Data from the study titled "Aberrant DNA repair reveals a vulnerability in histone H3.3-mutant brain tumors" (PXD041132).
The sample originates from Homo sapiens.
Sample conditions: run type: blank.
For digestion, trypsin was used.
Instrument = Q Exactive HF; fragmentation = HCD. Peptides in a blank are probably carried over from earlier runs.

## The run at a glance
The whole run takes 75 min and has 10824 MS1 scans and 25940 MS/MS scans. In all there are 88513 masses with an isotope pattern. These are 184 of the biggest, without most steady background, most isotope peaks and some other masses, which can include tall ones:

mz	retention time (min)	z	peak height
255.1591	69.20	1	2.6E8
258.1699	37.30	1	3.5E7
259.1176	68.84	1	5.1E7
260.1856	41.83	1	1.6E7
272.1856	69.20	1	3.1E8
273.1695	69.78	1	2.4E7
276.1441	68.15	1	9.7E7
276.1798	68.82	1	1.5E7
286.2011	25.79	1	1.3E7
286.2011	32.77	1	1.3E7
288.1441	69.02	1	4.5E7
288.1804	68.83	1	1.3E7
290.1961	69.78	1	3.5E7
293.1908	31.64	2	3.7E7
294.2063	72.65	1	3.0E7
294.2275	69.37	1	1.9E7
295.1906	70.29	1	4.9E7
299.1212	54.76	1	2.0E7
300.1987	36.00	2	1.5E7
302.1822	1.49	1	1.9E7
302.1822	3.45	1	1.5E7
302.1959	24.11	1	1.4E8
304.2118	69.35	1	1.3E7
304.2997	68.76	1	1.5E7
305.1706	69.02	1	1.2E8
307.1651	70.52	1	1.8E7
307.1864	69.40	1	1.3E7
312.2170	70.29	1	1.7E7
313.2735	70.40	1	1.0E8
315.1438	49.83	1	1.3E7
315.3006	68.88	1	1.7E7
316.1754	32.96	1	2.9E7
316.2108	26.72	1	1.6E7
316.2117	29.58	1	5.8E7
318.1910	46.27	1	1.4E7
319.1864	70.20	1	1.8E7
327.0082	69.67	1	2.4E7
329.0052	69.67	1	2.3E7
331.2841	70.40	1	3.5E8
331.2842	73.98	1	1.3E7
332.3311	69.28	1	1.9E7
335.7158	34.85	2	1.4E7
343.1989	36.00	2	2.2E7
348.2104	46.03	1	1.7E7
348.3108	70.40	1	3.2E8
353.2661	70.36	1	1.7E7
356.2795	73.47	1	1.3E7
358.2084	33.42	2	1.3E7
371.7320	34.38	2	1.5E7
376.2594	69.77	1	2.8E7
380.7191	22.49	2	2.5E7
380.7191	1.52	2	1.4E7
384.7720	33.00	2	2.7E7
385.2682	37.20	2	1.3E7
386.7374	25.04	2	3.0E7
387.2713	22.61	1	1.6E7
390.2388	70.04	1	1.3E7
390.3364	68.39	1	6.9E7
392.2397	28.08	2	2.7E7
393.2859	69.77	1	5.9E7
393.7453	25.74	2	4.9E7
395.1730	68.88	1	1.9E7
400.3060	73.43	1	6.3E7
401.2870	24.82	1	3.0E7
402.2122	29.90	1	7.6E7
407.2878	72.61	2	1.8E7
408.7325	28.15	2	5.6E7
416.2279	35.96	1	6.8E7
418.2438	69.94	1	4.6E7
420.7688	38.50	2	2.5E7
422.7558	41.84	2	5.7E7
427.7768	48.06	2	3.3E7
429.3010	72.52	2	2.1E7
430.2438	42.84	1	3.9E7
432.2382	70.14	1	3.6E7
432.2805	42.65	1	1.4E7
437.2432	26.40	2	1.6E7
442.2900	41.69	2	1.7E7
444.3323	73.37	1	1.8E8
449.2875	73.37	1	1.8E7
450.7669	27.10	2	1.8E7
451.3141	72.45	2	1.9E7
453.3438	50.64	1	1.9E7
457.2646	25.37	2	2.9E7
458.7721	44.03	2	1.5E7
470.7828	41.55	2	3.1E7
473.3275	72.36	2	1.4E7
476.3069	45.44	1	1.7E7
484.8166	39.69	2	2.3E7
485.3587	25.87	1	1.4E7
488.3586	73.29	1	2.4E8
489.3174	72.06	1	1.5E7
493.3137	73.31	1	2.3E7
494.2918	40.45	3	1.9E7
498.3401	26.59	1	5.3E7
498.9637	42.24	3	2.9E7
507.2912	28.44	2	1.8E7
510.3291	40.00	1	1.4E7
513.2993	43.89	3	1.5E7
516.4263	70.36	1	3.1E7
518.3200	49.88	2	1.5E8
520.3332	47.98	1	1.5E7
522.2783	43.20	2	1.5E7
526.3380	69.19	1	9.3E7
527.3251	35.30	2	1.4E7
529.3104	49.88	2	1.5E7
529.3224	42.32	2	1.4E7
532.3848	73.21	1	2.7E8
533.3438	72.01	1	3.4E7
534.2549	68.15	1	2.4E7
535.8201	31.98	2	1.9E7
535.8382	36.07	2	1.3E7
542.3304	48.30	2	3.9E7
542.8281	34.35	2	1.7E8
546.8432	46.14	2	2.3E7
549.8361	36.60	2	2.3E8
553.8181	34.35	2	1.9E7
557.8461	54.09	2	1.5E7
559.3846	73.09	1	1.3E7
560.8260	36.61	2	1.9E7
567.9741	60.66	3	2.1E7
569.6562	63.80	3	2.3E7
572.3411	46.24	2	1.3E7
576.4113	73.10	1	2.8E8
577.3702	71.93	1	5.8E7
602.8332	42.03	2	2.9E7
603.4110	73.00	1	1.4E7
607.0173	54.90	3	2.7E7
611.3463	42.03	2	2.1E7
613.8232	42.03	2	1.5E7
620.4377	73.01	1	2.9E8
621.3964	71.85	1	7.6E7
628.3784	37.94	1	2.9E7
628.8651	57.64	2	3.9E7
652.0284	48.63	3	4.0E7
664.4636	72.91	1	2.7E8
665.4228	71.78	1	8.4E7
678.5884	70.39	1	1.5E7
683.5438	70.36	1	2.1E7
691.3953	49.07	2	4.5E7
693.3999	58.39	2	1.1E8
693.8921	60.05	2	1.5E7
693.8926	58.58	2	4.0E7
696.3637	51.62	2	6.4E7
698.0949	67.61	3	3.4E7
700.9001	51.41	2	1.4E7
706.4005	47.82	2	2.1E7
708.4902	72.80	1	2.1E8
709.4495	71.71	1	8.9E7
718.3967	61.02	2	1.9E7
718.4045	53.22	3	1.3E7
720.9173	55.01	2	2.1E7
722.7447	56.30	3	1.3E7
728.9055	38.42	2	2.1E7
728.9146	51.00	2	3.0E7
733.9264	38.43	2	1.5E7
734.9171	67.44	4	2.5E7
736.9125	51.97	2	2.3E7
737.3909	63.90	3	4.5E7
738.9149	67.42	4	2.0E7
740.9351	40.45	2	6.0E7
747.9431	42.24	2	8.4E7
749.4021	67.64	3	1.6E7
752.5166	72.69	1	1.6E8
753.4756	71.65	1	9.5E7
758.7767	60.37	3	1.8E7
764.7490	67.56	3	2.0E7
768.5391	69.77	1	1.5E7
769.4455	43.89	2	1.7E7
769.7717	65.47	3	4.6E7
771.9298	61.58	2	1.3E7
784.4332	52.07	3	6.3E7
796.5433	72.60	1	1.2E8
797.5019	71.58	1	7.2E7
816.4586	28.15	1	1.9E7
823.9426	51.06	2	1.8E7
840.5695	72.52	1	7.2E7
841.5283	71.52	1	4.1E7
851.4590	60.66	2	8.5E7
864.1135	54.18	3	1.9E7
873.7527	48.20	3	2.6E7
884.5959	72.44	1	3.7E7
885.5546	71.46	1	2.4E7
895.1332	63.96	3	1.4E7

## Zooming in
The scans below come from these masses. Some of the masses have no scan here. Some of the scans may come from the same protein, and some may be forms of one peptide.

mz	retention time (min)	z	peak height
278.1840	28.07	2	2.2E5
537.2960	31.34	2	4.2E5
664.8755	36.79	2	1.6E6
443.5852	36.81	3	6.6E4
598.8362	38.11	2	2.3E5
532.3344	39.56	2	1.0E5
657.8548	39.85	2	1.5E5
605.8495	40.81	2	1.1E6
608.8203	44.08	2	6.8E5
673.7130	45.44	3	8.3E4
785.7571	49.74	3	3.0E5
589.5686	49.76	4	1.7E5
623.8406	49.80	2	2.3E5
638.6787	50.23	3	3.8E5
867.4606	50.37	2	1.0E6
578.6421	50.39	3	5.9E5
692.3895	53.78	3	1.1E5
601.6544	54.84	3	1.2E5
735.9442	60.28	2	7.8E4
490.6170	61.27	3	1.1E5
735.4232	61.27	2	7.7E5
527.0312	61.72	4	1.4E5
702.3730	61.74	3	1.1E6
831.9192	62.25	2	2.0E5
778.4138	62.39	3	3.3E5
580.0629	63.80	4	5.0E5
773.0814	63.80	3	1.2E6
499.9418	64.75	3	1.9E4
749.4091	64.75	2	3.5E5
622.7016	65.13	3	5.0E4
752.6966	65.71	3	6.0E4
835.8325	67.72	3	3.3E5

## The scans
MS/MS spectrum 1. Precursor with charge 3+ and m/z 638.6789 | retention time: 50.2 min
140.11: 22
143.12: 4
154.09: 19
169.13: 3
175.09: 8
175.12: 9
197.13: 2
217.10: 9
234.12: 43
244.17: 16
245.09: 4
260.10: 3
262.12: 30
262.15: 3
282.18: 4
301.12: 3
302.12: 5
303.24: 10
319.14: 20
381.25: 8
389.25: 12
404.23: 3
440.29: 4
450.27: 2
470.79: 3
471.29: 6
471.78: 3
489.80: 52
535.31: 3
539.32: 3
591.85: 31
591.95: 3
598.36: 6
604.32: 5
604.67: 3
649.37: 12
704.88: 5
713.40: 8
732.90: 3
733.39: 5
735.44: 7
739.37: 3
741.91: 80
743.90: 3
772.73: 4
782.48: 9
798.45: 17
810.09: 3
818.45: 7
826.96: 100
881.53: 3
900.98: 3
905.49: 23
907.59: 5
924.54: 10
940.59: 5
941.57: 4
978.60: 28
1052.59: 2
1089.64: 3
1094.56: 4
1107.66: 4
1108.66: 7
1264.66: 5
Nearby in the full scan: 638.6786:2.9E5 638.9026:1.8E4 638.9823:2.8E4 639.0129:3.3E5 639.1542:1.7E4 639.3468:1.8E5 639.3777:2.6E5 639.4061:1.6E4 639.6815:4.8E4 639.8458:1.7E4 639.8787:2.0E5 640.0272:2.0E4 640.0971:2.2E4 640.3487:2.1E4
Hits:
#1 NFGIGQDIQPK(+56.03)RDLTR, 85%
#2 something unlisted, 15%
Interpreted peaks: 175.12 y1 | 234.12 a2 | 245.09 b2-17 | 262.12 b2 | 282.18 internal-PK(+56.03) | 301.12 internal-GQD | 302.12 b3-17 | 319.14 b3 | 389.25 y3 | 471.29 y7(2+) | 535.31 y8(2+) | 591.85 y9(2+) | 649.37 y10(2+) | 704.88 y11-17(2+) | 713.40 y11(2+) | 732.90 y12-18(2+) | 733.39 y12-17(2+) | 741.91 y12(2+) | 798.45 y13(2+) | 818.45 y14-17(2+) | 826.96 y14(2+) | 924.54 y7-17 | 1052.59 y8-17

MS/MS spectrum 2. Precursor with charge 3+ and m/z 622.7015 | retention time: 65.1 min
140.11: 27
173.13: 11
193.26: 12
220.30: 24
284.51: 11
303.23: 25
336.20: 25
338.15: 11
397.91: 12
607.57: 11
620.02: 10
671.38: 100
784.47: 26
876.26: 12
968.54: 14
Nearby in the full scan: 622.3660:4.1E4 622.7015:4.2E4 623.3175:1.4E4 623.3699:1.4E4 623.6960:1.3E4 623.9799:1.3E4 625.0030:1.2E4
Hits:
#1 GSLQILDQLLLPK(+56.03)QSR selected as M+1, 40%
#2 something unlisted, 60%
Interpreted peaks: 336.20 y5(2+) | 671.38 y5 | 784.47 y6 | 968.54 b9

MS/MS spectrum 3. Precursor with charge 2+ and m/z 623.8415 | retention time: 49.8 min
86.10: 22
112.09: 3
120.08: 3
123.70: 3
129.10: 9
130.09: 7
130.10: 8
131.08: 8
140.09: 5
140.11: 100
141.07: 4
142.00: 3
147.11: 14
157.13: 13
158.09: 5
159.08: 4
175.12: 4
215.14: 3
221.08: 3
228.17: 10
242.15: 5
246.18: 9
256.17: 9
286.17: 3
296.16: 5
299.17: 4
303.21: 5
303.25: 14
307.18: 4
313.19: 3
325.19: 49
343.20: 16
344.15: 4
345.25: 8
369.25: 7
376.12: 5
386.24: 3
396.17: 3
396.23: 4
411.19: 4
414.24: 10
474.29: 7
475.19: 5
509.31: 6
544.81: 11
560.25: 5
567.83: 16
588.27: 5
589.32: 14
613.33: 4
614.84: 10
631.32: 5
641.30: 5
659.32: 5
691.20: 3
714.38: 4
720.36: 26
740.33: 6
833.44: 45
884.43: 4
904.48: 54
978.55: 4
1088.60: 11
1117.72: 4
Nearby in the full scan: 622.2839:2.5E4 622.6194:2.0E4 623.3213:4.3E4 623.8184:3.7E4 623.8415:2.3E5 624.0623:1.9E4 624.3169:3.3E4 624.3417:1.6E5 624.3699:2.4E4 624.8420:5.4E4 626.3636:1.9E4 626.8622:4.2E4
Hits:
#1 GTK(+56.03)ALMDEVVK, 90%
Interpreted peaks: 86.10 immonium L/I | 129.10 y1-18 | 130.09 y1-17 | 131.08 a2 | 141.07 b2-18 | 147.11 y1 | 159.08 b2 | 228.17 y2-18 | 246.18 y2 | 256.17 internal-K(+56.03)A | 325.19 b3-18 | 343.20 b3 | 344.15 internal-DEV | 345.25 y3 | 369.25 internal-K(+56.03)AL | 376.12 internal-MDE | 386.24 a4 | 396.23 b4-18 | 414.24 b4 | 474.29 y4 | 475.19 internal-MDEV | 509.31 b5-18 | 544.81 y9(2+) | 589.32 y5 | 614.84 precursor-18(2+) | 720.36 y6 | 833.44 y7 | 884.43 b8-18 | 904.48 y8 | 1088.60 y9

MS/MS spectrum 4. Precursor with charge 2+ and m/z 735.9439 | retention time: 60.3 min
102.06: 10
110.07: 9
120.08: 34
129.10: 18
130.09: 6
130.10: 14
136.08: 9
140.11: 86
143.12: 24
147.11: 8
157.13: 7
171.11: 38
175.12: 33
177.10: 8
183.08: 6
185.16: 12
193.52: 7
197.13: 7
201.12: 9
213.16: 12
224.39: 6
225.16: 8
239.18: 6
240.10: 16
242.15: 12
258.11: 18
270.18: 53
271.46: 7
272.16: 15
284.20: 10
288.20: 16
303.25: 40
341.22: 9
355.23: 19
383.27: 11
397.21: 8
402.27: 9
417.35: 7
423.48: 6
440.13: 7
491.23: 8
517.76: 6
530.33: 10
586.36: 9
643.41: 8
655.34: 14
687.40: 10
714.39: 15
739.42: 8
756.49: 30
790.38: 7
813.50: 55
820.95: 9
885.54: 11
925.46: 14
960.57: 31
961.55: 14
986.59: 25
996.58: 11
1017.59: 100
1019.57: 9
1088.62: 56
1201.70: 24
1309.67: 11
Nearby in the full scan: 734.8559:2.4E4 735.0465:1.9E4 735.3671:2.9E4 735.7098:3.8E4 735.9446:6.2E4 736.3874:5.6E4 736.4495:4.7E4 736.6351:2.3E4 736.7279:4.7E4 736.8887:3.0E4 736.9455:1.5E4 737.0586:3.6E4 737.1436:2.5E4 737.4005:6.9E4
Hits:
#1 AVVLAGFGGLNK(+56.03)LR, 90%
Interpreted peaks: 120.08 immonium F | 143.12 a2 | 171.11 b2 | 175.12 y1 | 185.16 internal-VL-28 | 213.16 internal-VL | 242.15 internal-LAG | 270.18 b3 | 284.20 internal-VLA | 288.20 y2 | 341.22 internal-VLAG | 383.27 b4 | 586.36 y4 | 813.50 y7 | 885.54 b10 | 960.57 y8 | 1017.59 y9 | 1088.62 y10 | 1201.70 y11

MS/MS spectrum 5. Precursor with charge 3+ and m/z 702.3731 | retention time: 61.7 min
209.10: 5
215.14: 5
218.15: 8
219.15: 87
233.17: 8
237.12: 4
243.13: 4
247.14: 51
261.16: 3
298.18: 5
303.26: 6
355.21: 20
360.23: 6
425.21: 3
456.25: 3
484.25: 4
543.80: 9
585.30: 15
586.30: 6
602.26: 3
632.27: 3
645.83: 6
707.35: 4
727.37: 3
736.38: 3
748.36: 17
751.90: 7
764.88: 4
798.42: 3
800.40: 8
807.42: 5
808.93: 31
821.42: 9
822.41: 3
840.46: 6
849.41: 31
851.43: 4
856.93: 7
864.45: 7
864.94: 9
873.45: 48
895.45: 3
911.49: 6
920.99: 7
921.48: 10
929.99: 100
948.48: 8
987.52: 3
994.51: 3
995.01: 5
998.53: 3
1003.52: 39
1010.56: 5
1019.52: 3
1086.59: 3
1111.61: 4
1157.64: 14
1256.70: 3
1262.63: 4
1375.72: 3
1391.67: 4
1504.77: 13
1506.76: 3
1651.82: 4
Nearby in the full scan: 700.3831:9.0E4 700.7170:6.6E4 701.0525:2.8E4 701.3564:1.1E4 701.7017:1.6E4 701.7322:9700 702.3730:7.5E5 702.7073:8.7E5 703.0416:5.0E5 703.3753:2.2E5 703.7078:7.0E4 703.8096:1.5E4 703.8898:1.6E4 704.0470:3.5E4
Hits:
#1 VFLENVIRDAVTYTEHAK, 99%
Interpreted peaks: 209.10 internal-HA | 215.14 internal-LE-28 | 218.15 y2 | 219.15 a2 | 233.17 internal-FL-28 | 243.13 internal-LE | 247.14 b2 | 261.16 internal-FL | 355.21 y3 | 360.23 b3 | 425.21 y7(2+) | 484.25 y4 | 543.80 b9(2+) | 585.30 y5 | 586.30 b5-17 | 645.83 y11(2+) | 748.36 y6 | 751.90 y13(2+) | 800.40 y14-17(2+) | 808.93 y14(2+) | 849.41 y7 | 864.45 y15-18(2+) | 864.94 y15-17(2+) | 873.45 y15(2+) | 920.99 y16-18(2+) | 921.48 y16-17(2+) | 929.99 y16(2+) | 948.48 y8 | 994.51 y17-18(2+) | 995.01 y17-17(2+) | 1003.52 y17(2+) | 1019.52 y9 | 1086.59 b9 | 1157.64 b10 | 1256.70 b11

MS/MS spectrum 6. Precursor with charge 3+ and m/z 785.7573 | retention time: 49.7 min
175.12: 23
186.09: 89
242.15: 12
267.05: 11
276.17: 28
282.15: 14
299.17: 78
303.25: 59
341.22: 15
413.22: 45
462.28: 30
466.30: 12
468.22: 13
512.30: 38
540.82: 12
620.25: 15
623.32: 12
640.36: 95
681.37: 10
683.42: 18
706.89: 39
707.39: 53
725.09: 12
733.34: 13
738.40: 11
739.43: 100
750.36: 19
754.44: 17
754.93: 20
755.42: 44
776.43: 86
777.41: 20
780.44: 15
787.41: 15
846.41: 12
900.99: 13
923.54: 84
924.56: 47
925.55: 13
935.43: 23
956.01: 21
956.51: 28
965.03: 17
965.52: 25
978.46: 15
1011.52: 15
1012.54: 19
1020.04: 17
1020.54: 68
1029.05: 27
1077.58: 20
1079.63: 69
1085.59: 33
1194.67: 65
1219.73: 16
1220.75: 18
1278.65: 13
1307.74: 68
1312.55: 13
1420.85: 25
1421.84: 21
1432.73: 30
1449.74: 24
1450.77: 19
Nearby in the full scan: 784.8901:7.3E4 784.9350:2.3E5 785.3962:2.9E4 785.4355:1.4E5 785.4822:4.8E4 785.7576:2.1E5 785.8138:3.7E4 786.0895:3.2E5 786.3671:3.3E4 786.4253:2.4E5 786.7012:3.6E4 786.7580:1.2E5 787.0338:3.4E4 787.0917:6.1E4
Hits:
#1 NALQQENHIIDGVK(+56.03)VQVHTR, 90%
Interpreted peaks: 175.12 y1 | 186.09 b2 | 242.15 internal-LQ | 276.17 y2 | 282.15 b3-17 | 299.17 b3 | 341.22 internal-GVK(+56.03) | 413.22 y3 | 462.28 y7(2+) | 468.22 b8(2+) | 512.30 y4 | 623.32 y5-17 | 640.36 y5 | 739.43 y6 | 900.99 y15(2+) | 923.54 y7 | 935.43 b8 | 956.01 y16-18(2+) | 956.51 y16-17(2+) | 965.03 y16(2+) | 1020.04 y17-18(2+) | 1020.54 y17-17(2+) | 1029.05 y17(2+) | 1079.63 y9 | 1085.59 y18(2+) | 1194.67 y10 | 1307.74 y11 | 1420.85 y12 | 1432.73 b13

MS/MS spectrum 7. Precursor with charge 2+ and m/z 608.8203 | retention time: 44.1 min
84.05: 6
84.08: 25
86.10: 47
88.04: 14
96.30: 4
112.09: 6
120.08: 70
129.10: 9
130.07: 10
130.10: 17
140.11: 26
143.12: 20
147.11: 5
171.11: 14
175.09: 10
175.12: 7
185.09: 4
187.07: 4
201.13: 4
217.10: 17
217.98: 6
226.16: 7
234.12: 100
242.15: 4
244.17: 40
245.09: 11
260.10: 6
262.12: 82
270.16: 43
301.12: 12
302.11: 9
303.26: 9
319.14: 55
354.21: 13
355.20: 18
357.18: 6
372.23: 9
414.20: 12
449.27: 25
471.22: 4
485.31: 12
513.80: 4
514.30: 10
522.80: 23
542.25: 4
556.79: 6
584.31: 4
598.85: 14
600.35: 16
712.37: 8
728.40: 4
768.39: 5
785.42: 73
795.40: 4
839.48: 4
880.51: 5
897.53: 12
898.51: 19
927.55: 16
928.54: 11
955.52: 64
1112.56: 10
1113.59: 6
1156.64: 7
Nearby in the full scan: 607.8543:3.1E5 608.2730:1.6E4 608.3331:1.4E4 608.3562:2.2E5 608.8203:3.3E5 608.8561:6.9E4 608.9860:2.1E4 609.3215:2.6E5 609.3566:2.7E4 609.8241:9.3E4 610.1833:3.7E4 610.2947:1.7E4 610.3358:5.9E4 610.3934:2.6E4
Hits:
#1 NFGIGQDIQPK, 99%
Interpreted peaks: 84.05 immonium Q-17 | 84.08 immonium K-17 | 86.10 immonium L/I | 88.04 immonium D | 120.08 immonium F | 129.10 y1-18 | 143.12 internal-GI-28 | 147.11 y1 | 171.11 internal-GI | 226.16 y2-18 | 234.12 a2 | 244.17 y2 | 245.09 b2-17 | 262.12 b2 | 301.12 internal-GQD | 302.11 b3-17 | 319.14 b3 | 354.21 y3-18 | 355.20 y3-17 | 357.18 internal-QDI | 372.23 y3 | 414.20 internal-IGQD | 485.31 y4 | 728.40 y6 | 768.39 y7-17 | 785.42 y7 | 955.52 y9

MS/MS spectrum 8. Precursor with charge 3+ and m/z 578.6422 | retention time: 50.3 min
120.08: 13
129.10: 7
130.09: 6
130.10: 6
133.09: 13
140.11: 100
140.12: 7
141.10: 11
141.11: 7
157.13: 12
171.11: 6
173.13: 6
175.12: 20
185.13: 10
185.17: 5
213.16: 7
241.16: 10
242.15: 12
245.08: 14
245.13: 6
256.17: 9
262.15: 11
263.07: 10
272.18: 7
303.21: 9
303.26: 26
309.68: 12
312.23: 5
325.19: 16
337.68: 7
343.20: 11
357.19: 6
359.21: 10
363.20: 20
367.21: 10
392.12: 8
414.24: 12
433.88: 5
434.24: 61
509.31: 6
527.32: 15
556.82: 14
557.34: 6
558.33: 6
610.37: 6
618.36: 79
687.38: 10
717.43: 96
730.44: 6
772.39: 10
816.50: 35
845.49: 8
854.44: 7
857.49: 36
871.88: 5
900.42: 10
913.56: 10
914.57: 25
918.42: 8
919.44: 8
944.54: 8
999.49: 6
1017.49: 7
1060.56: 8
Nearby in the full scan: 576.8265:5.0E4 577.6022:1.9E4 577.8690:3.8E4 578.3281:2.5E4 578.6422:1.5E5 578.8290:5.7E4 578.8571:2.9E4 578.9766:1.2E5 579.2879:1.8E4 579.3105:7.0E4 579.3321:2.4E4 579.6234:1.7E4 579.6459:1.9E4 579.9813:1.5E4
Hits:
#1 GTK(+56.03)ALM(+15.99)DEVVK(+56.03)ATSR, 85%
#2 something unlisted, 15%
Interpreted peaks: 157.13 internal-AL-28 | 175.12 y1 | 185.13 internal-AL | 245.08 internal-DE | 245.13 y2-17 | 256.17 internal-K(+56.03)A | 262.15 y2 | 263.07 internal-M(+15.99)D | 309.68 y5(2+) | 325.19 b3-18 | 337.68 b6(2+) | 343.20 b3 | 359.21 y6(2+) | 363.20 y3 | 392.12 internal-M(+15.99)DE | 414.24 b4 | 434.24 y4 | 509.31 b5-18 | 527.32 b5 | 618.36 y5 | 717.43 y6 | 816.50 y7 | 900.42 b8-18 | 918.42 b8 | 999.49 b9-18 | 1017.49 b9 | 1060.56 y9

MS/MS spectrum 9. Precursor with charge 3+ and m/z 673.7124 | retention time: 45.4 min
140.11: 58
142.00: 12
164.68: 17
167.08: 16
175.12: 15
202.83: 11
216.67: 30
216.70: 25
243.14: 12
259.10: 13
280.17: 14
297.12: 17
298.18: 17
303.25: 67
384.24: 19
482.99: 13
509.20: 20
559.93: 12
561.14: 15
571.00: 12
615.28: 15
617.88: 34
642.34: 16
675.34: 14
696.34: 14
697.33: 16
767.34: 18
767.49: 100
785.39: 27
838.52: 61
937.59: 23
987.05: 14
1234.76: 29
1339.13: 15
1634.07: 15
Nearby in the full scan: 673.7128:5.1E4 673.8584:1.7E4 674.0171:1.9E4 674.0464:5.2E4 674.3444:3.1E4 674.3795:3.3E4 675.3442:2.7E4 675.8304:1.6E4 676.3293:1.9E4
Hits:
#1 QGQETAVAPSLVAPALNKPK, 90%
Interpreted peaks: 243.14 internal-NK | 280.17 internal-PSL-18 | 297.12 b3-17 | 298.18 internal-PSL | 384.24 y7(2+) | 615.28 b6 | 617.88 y12(2+) | 696.34 b7-18 | 767.49 y7 | 785.39 b8 | 838.52 y8 | 937.59 y9 | 1234.76 y12

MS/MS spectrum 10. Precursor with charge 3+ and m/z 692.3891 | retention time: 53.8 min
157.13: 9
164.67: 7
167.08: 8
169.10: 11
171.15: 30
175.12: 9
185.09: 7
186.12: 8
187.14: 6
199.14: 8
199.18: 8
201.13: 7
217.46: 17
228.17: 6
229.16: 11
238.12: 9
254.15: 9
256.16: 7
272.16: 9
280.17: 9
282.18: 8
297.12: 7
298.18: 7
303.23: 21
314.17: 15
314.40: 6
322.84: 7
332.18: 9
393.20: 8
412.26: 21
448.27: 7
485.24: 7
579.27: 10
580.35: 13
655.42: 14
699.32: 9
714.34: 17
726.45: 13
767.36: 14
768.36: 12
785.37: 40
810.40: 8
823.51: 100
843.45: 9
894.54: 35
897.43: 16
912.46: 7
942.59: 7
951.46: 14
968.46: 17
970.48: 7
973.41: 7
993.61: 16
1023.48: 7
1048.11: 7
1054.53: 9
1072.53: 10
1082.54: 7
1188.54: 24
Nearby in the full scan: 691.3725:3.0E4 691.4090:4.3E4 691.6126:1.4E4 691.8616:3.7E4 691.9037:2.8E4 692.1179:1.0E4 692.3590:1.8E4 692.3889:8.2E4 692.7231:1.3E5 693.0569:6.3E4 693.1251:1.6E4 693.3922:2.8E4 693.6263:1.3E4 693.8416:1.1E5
Hits:
#1 QGQETAVAPSLVAPALNKPK(+56.03), 35%
#2 QGQETAVAPSLVAPALNK(+56.03)PK, 5%
#3 something unlisted, 60%
Positional isomers that this scan does not fully resolve.
Interpreted peaks (best match): 167.08 internal-PS-18 | 169.10 internal-AP | 185.09 internal-PS | 201.13 internal-SL | 254.15 internal-TAV-18 | 272.16 internal-TAV | 280.17 internal-PSL-18 | 282.18 y2-18 | 297.12 b3-17 | 298.18 internal-PSL | 412.26 y7(2+) | 655.42 y5 | 714.34 b7 | 726.45 y6 | 767.36 b8-18 | 768.36 b8-17 | 785.37 b8 | 823.51 y7 | 894.54 y8 | 951.46 b10-18 | 993.61 y9 | 1082.54 b11

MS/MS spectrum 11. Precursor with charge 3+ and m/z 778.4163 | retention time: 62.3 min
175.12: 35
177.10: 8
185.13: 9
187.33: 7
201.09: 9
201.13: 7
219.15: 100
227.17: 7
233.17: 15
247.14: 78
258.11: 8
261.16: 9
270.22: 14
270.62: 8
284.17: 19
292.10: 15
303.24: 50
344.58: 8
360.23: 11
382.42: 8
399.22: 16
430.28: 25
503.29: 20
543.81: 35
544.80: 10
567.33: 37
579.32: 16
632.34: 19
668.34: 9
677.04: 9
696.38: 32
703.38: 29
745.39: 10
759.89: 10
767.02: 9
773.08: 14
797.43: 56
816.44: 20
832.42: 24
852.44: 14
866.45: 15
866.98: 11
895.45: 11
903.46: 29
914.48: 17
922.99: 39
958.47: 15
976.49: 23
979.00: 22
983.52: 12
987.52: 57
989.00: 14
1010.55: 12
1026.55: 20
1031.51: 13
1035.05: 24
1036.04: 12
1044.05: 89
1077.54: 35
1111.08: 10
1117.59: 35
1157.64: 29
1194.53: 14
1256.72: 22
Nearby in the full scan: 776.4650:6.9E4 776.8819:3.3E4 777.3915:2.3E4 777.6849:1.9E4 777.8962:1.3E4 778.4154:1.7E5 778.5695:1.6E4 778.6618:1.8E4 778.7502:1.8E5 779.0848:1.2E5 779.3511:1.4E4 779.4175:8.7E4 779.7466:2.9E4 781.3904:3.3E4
Against scan 5, the neutral mass is about 228.13 Da heavier. The peaks in common include scan 5's b2, b3, b9(2+), b10 and b11. Shifted by that mass, divided by the ion's charge: scan 5's y6 to 976.49 (y7 here), y7 to 1077.54 (y8 here), y11(2+) to 759.89 (y12(2+) here), y14(2+) to 922.99 (y15(2+) here), y15(2+) to 987.52 (y16(2+) here).
Hits:
#1 VFLENVIRDAVTYTEHAK(+72.02)R, 70%
#2 something unlisted, 30%
Interpreted peaks: 175.12 y1 | 201.13 internal-VT | 219.15 a2 | 233.17 internal-FL-28 | 247.14 b2 | 261.16 internal-FL | 360.23 b3 | 543.81 b9(2+) | 579.32 b10(2+) | 745.39 y18(3+) | 759.89 y12(2+) | 816.44 y13(2+) | 914.48 y15-17(2+) | 922.99 y15(2+) | 958.47 y7-18 | 976.49 y7 | 979.00 y16-17(2+) | 987.52 y16(2+) | 1035.05 y17-18(2+) | 1044.05 y17(2+) | 1077.54 y8 | 1117.59 y18(2+) | 1157.64 b10 | 1256.72 b11

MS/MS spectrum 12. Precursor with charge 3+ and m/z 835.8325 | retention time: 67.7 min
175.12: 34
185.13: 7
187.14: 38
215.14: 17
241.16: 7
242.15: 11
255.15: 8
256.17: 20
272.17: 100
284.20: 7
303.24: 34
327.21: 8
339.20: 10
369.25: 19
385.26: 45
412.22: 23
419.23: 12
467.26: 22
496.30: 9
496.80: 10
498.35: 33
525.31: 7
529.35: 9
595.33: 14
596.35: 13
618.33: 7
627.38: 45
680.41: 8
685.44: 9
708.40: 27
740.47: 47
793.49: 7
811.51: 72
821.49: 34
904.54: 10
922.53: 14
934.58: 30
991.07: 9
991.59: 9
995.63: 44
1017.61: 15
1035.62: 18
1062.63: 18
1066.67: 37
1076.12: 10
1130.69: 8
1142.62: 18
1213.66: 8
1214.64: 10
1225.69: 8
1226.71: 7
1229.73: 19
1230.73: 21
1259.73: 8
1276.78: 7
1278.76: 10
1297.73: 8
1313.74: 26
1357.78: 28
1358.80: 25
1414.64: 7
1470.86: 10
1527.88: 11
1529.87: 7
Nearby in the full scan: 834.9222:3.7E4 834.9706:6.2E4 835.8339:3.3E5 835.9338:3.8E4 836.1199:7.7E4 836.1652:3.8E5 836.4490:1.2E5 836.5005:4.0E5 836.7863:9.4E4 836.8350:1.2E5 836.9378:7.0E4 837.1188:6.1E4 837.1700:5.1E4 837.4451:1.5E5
Hits:
#1 TIPGK(+56.03)QQLLIGAYAK(+56.03)ALEIIPR, 90%
Interpreted peaks: 175.12 y1 | 185.13 internal-AL | 187.14 a2 | 215.14 b2 | 242.15 internal-GK(+56.03) | 255.15 y2-17 | 256.17 internal-AK(+56.03) | 272.17 y2 | 284.20 a3 | 327.21 internal-AK(+56.03)A | 339.20 internal-PGK(+56.03) | 369.25 internal-K(+56.03)AL | 385.26 y3 | 419.23 internal-YAK(+56.03) | 467.26 internal-PGK(+56.03)Q | 498.35 y4 | 595.33 internal-PGK(+56.03)QQ | 627.38 y5 | 708.40 internal-PGK(+56.03)QQL | 740.47 y6 | 793.49 y7-18 | 811.51 y7 | 904.54 b8-18 | 922.53 b8 | 995.63 y8 | 1017.61 b9-18 | 1035.62 b9 | 1066.67 y9 | 1130.69 b10-18 | 1229.73 y10 | 1230.73 y10 isotope | 1259.73 b12-17 | 1276.78 b12 | 1357.78 y12 | 1470.86 y13

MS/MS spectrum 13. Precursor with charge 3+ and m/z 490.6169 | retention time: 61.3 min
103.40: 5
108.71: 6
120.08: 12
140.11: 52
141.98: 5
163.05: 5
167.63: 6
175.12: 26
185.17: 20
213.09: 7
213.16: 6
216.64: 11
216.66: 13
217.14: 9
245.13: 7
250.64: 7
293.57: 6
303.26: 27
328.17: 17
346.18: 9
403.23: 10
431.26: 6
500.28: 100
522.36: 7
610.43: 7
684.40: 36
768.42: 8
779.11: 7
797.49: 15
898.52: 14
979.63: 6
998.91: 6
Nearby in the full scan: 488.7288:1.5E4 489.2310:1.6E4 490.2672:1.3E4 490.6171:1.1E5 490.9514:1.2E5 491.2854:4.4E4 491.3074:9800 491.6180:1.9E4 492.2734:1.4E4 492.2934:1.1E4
Hits:
#1 VLDPFTIK(+56.03)PLDR, 90%
Interpreted peaks: 120.08 immonium F | 175.12 y1 | 185.17 a2 | 213.09 internal-DP | 213.16 b2 | 217.14 internal-PF-28 | 245.13 internal-PF | 250.64 y4(2+) | 328.17 internal-PFT-18 | 346.18 internal-PFT | 403.23 y3 | 500.28 y4 | 684.40 y5 | 768.42 b7-18 | 797.49 y6

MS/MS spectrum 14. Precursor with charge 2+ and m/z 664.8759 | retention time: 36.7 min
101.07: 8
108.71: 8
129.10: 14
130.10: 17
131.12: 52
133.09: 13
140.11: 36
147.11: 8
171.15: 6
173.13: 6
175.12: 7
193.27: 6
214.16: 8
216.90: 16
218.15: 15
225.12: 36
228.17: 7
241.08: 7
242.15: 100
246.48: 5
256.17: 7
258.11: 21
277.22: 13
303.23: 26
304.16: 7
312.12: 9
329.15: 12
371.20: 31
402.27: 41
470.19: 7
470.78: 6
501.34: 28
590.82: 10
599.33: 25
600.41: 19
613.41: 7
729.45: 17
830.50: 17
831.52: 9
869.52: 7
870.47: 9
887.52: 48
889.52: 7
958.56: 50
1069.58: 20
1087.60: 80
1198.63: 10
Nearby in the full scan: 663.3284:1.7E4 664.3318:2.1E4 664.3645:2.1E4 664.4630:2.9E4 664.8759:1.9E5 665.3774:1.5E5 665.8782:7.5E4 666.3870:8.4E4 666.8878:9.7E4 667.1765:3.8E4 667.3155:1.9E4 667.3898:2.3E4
Hits:
#1 IQEAGTEVVK(+56.03)AK, 90%
Interpreted peaks: 101.07 immonium Q | 129.10 y1-18 | 147.11 y1 | 214.16 a2 | 218.15 y2 | 225.12 b2-17 | 228.17 internal-K(+56.03)A-28 | 242.15 b2 | 256.17 internal-K(+56.03)A | 258.11 internal-QE | 329.15 internal-QEA | 371.20 b3 | 402.27 y3 | 470.78 y9-18(2+) | 501.34 y4 | 599.33 y11-18(2+) | 600.41 y5 | 729.45 y6 | 830.50 y7 | 869.52 y8-18 | 887.52 y8 | 958.56 y9 | 1069.58 y10-18 | 1087.60 y10 | 1198.63 y11-17

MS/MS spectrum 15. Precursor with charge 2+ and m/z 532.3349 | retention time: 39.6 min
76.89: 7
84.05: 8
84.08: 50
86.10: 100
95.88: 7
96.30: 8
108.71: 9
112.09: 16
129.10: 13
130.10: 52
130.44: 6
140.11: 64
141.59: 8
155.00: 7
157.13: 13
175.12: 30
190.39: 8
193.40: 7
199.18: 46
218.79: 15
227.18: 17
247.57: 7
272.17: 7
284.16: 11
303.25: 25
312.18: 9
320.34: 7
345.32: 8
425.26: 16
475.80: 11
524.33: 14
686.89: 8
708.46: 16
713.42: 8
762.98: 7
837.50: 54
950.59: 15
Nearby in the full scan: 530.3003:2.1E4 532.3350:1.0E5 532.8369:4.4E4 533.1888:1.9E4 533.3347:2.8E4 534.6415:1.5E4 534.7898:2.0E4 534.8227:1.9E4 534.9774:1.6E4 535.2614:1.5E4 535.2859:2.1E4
Hits:
#1 IIEK(+56.03)VIHR, 90%
Interpreted peaks: 84.05 immonium E-18 | 86.10 immonium L/I | 112.09 immonium R-17 | 175.12 y1 | 199.18 a2 | 227.18 b2 | 312.18 y2 | 425.26 y3 | 475.80 y7(2+) | 524.33 y4 | 708.46 y5 | 837.50 y6 | 950.59 y7

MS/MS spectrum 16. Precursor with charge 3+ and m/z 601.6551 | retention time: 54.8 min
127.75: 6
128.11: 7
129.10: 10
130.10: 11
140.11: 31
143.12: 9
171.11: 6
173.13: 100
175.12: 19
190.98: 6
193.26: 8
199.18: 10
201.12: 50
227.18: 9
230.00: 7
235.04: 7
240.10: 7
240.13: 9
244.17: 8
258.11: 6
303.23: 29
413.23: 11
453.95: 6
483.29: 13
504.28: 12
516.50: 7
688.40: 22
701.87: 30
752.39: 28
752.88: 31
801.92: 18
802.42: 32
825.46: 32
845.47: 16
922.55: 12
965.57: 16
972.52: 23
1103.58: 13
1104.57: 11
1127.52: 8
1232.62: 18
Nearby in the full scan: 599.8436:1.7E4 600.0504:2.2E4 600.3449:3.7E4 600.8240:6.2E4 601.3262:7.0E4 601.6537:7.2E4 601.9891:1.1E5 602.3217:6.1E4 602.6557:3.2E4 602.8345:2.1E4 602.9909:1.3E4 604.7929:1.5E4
Hits:
#1 TVVTGIEMFHK(+56.03)SLER, 90%
Interpreted peaks: 143.12 internal-GI-28 | 171.11 internal-GI | 173.13 a2 | 175.12 y1 | 201.12 b2 | 413.23 y6(2+) | 504.28 y4 | 688.40 y5 | 701.87 y11(2+) | 752.39 y12(2+) | 801.92 y13(2+) | 802.42 y13(2+) isotope | 825.46 y6 | 972.52 y7 | 1103.58 y8 | 1232.62 y9

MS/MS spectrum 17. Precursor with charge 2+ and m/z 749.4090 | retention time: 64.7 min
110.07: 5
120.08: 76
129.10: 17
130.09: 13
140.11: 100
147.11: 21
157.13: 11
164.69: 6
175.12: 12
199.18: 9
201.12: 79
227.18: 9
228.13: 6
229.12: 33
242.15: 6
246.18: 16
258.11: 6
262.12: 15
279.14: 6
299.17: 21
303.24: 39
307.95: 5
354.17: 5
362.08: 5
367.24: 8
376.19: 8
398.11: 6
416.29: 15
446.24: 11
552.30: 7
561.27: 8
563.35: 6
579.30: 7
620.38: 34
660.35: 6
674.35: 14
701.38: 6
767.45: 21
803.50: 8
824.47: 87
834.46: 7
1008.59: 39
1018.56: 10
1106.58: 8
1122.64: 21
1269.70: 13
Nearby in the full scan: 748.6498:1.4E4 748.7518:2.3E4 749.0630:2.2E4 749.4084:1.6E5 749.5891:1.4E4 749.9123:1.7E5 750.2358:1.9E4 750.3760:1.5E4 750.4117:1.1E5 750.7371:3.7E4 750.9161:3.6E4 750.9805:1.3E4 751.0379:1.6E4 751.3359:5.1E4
Hits:
#1 DIFNK(+56.03)GFGFGLVK, 90%
Interpreted peaks: 120.08 immonium F | 129.10 y1-18 | 130.09 y1-17 | 147.11 y1 | 201.12 a2 | 229.12 b2 | 242.15 internal-K(+56.03)G | 246.18 y2 | 262.12 internal-FN | 299.17 internal-NK(+56.03) | 376.19 b3 | 416.29 y4 | 446.24 internal-FNK(+56.03) | 561.27 b10-18(2+) | 620.38 y6 | 674.35 b5 | 767.45 y7 | 824.47 y8 | 1008.59 y9 | 1122.64 y10 | 1269.70 y11

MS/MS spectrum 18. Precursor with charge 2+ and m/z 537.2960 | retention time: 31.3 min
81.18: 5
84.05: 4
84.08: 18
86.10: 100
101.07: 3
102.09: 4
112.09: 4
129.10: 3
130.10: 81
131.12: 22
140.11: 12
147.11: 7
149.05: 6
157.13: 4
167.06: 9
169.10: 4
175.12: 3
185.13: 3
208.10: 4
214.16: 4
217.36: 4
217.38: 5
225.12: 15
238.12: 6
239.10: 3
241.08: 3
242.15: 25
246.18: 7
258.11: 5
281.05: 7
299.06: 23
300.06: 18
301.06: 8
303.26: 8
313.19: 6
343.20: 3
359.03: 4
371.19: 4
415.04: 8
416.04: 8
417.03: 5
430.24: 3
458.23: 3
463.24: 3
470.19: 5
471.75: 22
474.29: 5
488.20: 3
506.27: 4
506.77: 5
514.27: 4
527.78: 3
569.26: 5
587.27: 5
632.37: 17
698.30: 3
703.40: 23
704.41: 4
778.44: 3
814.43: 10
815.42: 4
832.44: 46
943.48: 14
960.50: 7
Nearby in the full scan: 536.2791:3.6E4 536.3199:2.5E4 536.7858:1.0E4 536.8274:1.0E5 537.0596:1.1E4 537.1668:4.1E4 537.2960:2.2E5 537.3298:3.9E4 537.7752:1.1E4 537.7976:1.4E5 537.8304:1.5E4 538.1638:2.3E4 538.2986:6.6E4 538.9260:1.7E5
Compared with scan 14, the neutral mass is about 255.16 Da lighter. Recurring here: that scan's b2, b3 and y1. Shifted by that mass: that scan's y4 to 246.18 (y2 here), y6 to 474.29 (y4 here), y8 to 632.37 (y6 here), y9 to 703.40 (y7 here), y10 to 832.44 (y8 here).
Hits:
#1 IQEAGTEVVK, 99%
Interpreted peaks: 84.05 immonium E-18 | 84.08 immonium K-17 | 86.10 immonium L/I | 101.07 immonium Q | 129.10 y1-18 | 147.11 y1 | 214.16 a2 | 225.12 b2-17 | 242.15 b2 | 246.18 y2 | 258.11 internal-QE | 343.20 a3 | 371.19 b3 | 471.75 y9-18(2+) | 474.29 y4 | 632.37 y6 | 703.40 y7 | 814.43 y8-18 | 815.42 y8-17 | 832.44 y8 | 943.48 y9-17 | 960.50 y9

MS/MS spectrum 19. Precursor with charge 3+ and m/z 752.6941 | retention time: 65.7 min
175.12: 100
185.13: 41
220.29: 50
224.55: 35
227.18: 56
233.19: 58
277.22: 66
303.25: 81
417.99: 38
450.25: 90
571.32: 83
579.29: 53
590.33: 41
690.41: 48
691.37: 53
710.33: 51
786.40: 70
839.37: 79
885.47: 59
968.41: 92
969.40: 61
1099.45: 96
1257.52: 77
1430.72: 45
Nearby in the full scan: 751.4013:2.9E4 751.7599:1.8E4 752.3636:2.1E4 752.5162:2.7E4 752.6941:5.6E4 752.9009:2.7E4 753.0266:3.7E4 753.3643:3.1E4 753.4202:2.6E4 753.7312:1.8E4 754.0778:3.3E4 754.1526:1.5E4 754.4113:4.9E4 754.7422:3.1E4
Hits:
#1 (+56.03)-KTLNASDVLSAMEEMEFQR selected as M+1, 60%
#2 K(+56.03)TLNASDVLSAMEEMEFQR selected as M+1, 15%
#3 something unlisted, 25%
Positional isomers that this scan does not fully resolve.
Interpreted peaks (best match): 175.12 y1 | 185.13 b1 | 450.25 y3 | 579.29 y4 | 710.33 y5 | 786.40 b7 | 839.37 y6 | 885.47 b8 | 968.41 y7 | 1099.45 y8 | 1257.52 y10

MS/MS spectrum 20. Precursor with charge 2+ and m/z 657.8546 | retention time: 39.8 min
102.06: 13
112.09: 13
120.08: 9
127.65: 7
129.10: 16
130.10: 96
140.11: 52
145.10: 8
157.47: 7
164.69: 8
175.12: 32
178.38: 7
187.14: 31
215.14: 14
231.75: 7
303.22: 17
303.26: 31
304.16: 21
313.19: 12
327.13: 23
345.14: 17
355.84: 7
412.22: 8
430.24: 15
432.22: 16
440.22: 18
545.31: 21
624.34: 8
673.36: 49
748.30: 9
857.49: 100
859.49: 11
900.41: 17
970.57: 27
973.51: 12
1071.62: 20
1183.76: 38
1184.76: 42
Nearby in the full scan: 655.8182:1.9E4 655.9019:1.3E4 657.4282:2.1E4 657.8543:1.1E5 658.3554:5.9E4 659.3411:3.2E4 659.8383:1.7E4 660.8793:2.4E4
Hits:
#1 GGETIK(+56.03)QLQER, 90%
Interpreted peaks: 102.06 immonium E | 112.09 immonium R-17 | 175.12 y1 | 187.14 internal-TI-28 | 215.14 internal-TI | 304.16 y2 | 313.19 internal-K(+56.03)Q | 327.13 b4-18 | 345.14 b4 | 432.22 y3 | 440.22 b5-18 | 545.31 y4 | 624.34 b6-18 | 673.36 y5 | 857.49 y6 | 970.57 y7 | 1071.62 y8

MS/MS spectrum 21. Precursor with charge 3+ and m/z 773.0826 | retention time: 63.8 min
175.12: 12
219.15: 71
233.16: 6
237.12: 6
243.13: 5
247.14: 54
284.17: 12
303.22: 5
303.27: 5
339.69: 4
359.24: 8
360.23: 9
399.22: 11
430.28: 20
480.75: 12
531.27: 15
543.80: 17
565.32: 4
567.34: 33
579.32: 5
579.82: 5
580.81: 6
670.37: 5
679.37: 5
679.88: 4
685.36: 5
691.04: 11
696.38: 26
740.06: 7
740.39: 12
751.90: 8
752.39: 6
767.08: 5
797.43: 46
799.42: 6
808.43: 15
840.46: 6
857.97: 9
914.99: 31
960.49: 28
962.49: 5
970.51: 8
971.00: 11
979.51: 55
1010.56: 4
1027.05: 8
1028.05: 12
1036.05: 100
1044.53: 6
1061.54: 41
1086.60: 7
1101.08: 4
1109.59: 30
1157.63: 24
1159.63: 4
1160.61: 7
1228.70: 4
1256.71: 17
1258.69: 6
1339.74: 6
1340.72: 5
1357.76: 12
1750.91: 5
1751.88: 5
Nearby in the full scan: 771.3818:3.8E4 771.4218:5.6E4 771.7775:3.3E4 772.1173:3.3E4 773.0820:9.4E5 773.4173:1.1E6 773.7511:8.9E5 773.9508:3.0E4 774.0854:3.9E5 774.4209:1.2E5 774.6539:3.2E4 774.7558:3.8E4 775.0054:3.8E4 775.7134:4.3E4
Against scan 5, the neutral mass is about 212.13 Da heavier. The peaks in common include that scan's b2, b3, b9, b9(2+), b10 and b11. Moved by the same mass: scan 5's y2 to 430.28 (y3 here), y3 to 567.34 (y4 here), y4 to 696.38 (y5 here), y5 to 797.43 (y6 here), y6 to 960.49 (y7 here).
Hits:
#1 VFLENVIRDAVTYTEHAK(+56.03)R, 90%
Interpreted peaks: 175.12 y1 | 219.15 a2 | 243.13 internal-LE | 247.14 b2 | 284.17 y4(2+) | 339.69 y5-18(2+) | 359.24 y2 | 360.23 b3 | 399.22 y6(2+) | 430.28 y3 | 480.75 y7(2+) | 531.27 y8(2+) | 543.80 b9(2+) | 567.34 y4 | 579.32 b10(2+) | 579.82 b10(2+) isotope | 580.81 y9(2+) | 670.37 b12-18(2+) | 679.37 b12(2+) | 685.36 b6-17 | 691.04 y17(3+) | 696.38 y5 | 740.06 y18(3+) | 740.39 y18(3+) isotope | 751.90 y12(2+) | 767.08 precursor-18(3+) | 797.43 y6 | 799.42 y13-18(2+) | 808.43 y13(2+) | 857.97 y14(2+) | 914.99 y15(2+) | 960.49 y7 | 970.51 y16-18(2+) | 971.00 b17-18(2+) | 979.51 y16(2+) | 1027.05 y17-18(2+) | 1036.05 y17(2+) | 1061.54 y8 | 1086.60 b9 | 1101.08 y18-17(2+) | 1109.59 y18(2+) | 1157.63 b10 | 1160.61 y9 | 1256.71 b11 | 1339.74 b12-18 | 1340.72 b12-17 | 1357.76 b12 | 1750.91 b15

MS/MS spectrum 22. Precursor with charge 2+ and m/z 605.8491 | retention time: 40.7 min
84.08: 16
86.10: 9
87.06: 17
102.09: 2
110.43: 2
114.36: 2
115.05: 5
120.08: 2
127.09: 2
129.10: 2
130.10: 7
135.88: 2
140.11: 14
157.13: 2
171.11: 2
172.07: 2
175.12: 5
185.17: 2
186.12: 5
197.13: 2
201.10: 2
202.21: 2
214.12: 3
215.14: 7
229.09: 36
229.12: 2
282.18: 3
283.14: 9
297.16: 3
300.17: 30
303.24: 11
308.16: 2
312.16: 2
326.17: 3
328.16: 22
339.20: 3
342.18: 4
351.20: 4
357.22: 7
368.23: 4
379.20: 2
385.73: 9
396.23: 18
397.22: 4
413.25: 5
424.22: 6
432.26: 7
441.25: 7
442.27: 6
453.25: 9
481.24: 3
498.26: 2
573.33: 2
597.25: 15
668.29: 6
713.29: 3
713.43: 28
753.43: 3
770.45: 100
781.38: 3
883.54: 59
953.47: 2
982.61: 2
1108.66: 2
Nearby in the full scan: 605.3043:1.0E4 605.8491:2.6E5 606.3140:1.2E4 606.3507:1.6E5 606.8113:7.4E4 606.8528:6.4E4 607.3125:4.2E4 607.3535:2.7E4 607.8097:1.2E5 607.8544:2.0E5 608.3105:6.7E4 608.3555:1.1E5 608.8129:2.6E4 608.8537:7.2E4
Hits:
#1 GGNVLGPK(+56.03)SVAR, 90%
Interpreted peaks: 86.10 immonium L/I | 87.06 a2 | 115.05 b2 | 171.11 internal-LG | 172.07 internal-GN | 175.12 y1 | 186.12 internal-NV-28 | 201.10 a3 | 214.12 internal-NV | 229.09 b3 | 300.17 a4 | 328.16 b4 | 339.20 internal-GPK(+56.03) | 357.22 y6(2+) | 385.73 y7(2+) | 424.22 b5-17 | 432.26 y4 | 442.27 y8(2+) | 481.24 b6-17 | 713.43 y6 | 753.43 y7-17 | 770.45 y7 | 883.54 y8 | 982.61 y9

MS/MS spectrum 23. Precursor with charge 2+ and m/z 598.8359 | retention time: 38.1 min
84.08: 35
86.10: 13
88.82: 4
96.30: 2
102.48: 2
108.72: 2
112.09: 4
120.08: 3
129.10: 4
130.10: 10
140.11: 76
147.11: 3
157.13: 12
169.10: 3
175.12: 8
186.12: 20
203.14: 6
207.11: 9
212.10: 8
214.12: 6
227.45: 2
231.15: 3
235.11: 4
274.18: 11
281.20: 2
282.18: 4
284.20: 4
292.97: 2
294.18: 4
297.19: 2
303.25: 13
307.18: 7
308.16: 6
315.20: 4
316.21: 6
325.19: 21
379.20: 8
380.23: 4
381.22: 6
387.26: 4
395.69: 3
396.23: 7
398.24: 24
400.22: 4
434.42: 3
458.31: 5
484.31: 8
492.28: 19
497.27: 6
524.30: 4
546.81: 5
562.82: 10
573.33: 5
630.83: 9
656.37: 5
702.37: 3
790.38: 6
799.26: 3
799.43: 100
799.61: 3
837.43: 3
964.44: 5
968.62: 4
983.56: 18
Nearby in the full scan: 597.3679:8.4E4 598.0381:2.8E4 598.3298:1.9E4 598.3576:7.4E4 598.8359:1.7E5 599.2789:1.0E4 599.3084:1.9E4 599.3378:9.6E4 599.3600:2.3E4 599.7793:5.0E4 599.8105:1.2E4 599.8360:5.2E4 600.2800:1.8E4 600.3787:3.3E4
Hits:
#1 NVK(+56.03)PEDVK(+56.03)R, 90%
Interpreted peaks: 112.09 immonium R-17 | 175.12 y1 | 186.12 a2 | 214.12 b2 | 380.23 b3-18 | 381.22 b3-17 | 398.24 b3 | 400.22 y6(2+) | 458.31 y3 | 492.28 y7(2+) | 573.33 y4 | 702.37 y5 | 799.43 y6 | 983.56 y7

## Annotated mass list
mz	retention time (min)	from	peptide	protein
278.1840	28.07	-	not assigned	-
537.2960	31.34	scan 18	IQEAGTEVVK	MDH2
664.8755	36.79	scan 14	IQEAGTEVVK(+56.03)AK	MDH2
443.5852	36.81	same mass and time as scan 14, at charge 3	IQEAGTEVVK(+56.03)AK	MDH2
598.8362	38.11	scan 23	NVK(+56.03)PEDVK(+56.03)R	PMPCA
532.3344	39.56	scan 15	IIEK(+56.03)VIHR	MCM6
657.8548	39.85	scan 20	GGETIK(+56.03)QLQER	FUBP1 (or a close relative)
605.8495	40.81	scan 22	GGNVLGPK(+56.03)SVAR	RPL7A
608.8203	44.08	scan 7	NFGIGQDIQPK	RPL7A
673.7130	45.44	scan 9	QGQETAVAPSLVAPALNKPK	MAPRE1
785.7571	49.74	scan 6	NALQQENHIIDGVK(+56.03)VQVHTR	SLIRP
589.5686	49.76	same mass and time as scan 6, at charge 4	NALQQENHIIDGVK(+56.03)VQVHTR	SLIRP
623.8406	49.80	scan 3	GTK(+56.03)ALMDEVVK	PGK1
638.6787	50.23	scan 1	NFGIGQDIQPK(+56.03)RDLTR	RPL7A
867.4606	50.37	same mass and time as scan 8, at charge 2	GTK(+56.03)ALM(+15.99)DEVVK(+56.03)ATSR	PGK1
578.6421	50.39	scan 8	GTK(+56.03)ALM(+15.99)DEVVK(+56.03)ATSR	PGK1
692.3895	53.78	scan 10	QGQETAVAPSLVAPALNKPK(+56.03) (only a guess)	MAPRE1, if the peptide is right
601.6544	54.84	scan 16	TVVTGIEMFHK(+56.03)SLER	TUFM
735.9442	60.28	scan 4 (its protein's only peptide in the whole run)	AVVLAGFGGLNK(+56.03)LR	VAT1L (rests on one peptide)
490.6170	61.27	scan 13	VLDPFTIK(+56.03)PLDR	TKT
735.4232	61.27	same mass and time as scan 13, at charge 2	VLDPFTIK(+56.03)PLDR	TKT
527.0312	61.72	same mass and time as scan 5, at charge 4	VFLENVIRDAVTYTEHAK	H4C1
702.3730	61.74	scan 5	VFLENVIRDAVTYTEHAK	H4C1
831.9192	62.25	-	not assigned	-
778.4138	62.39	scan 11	VFLENVIRDAVTYTEHAK(+72.02)R (uncertain)	H4C1, if the peptide is right
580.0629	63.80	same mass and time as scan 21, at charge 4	VFLENVIRDAVTYTEHAK(+56.03)R	H4C1
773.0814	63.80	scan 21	VFLENVIRDAVTYTEHAK(+56.03)R	H4C1
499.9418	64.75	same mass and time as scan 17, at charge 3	DIFNK(+56.03)GFGFGLVK	VDAC2
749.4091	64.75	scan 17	DIFNK(+56.03)GFGFGLVK	VDAC2
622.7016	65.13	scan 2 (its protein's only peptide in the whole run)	GSLQILDQLLLPK(+56.03)QSR selected as M+1 (only a guess)	MRI1, if the peptide is right (rests on one peptide)
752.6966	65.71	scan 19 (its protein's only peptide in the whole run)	(+56.03)-KTLNASDVLSAMEEMEFQR selected as M+1 (uncertain)	POLE3, if the peptide is right (rests on one peptide)
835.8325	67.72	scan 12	TIPGK(+56.03)QQLLIGAYAK(+56.03)ALEIIPR	CCT7

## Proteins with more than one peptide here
- Scans 1, 7 and 22: 3 peptides of Large ribosomal subunit protein eL8 (RPL7A, P62424). These scans cover residues 38-53 and 238-249 of its 266 residues.
- Scans 3 and 8: 2 peptides of Phosphoglycerate kinase 1 (PGK1, P00558). These scans cover residues 351-365 of its 417 residues.
- Scans 5 and 21: 2 peptides of Histone H4 (H4C1, P62805). These scans cover residues 61-79 of its 103 residues. Scan 11 may belong here too.
- Scans 14 and 18: 2 peptides of Malate dehydrogenase, mitochondrial (MDH2, P40926). These scans cover residues 230-241 of its 338 residues.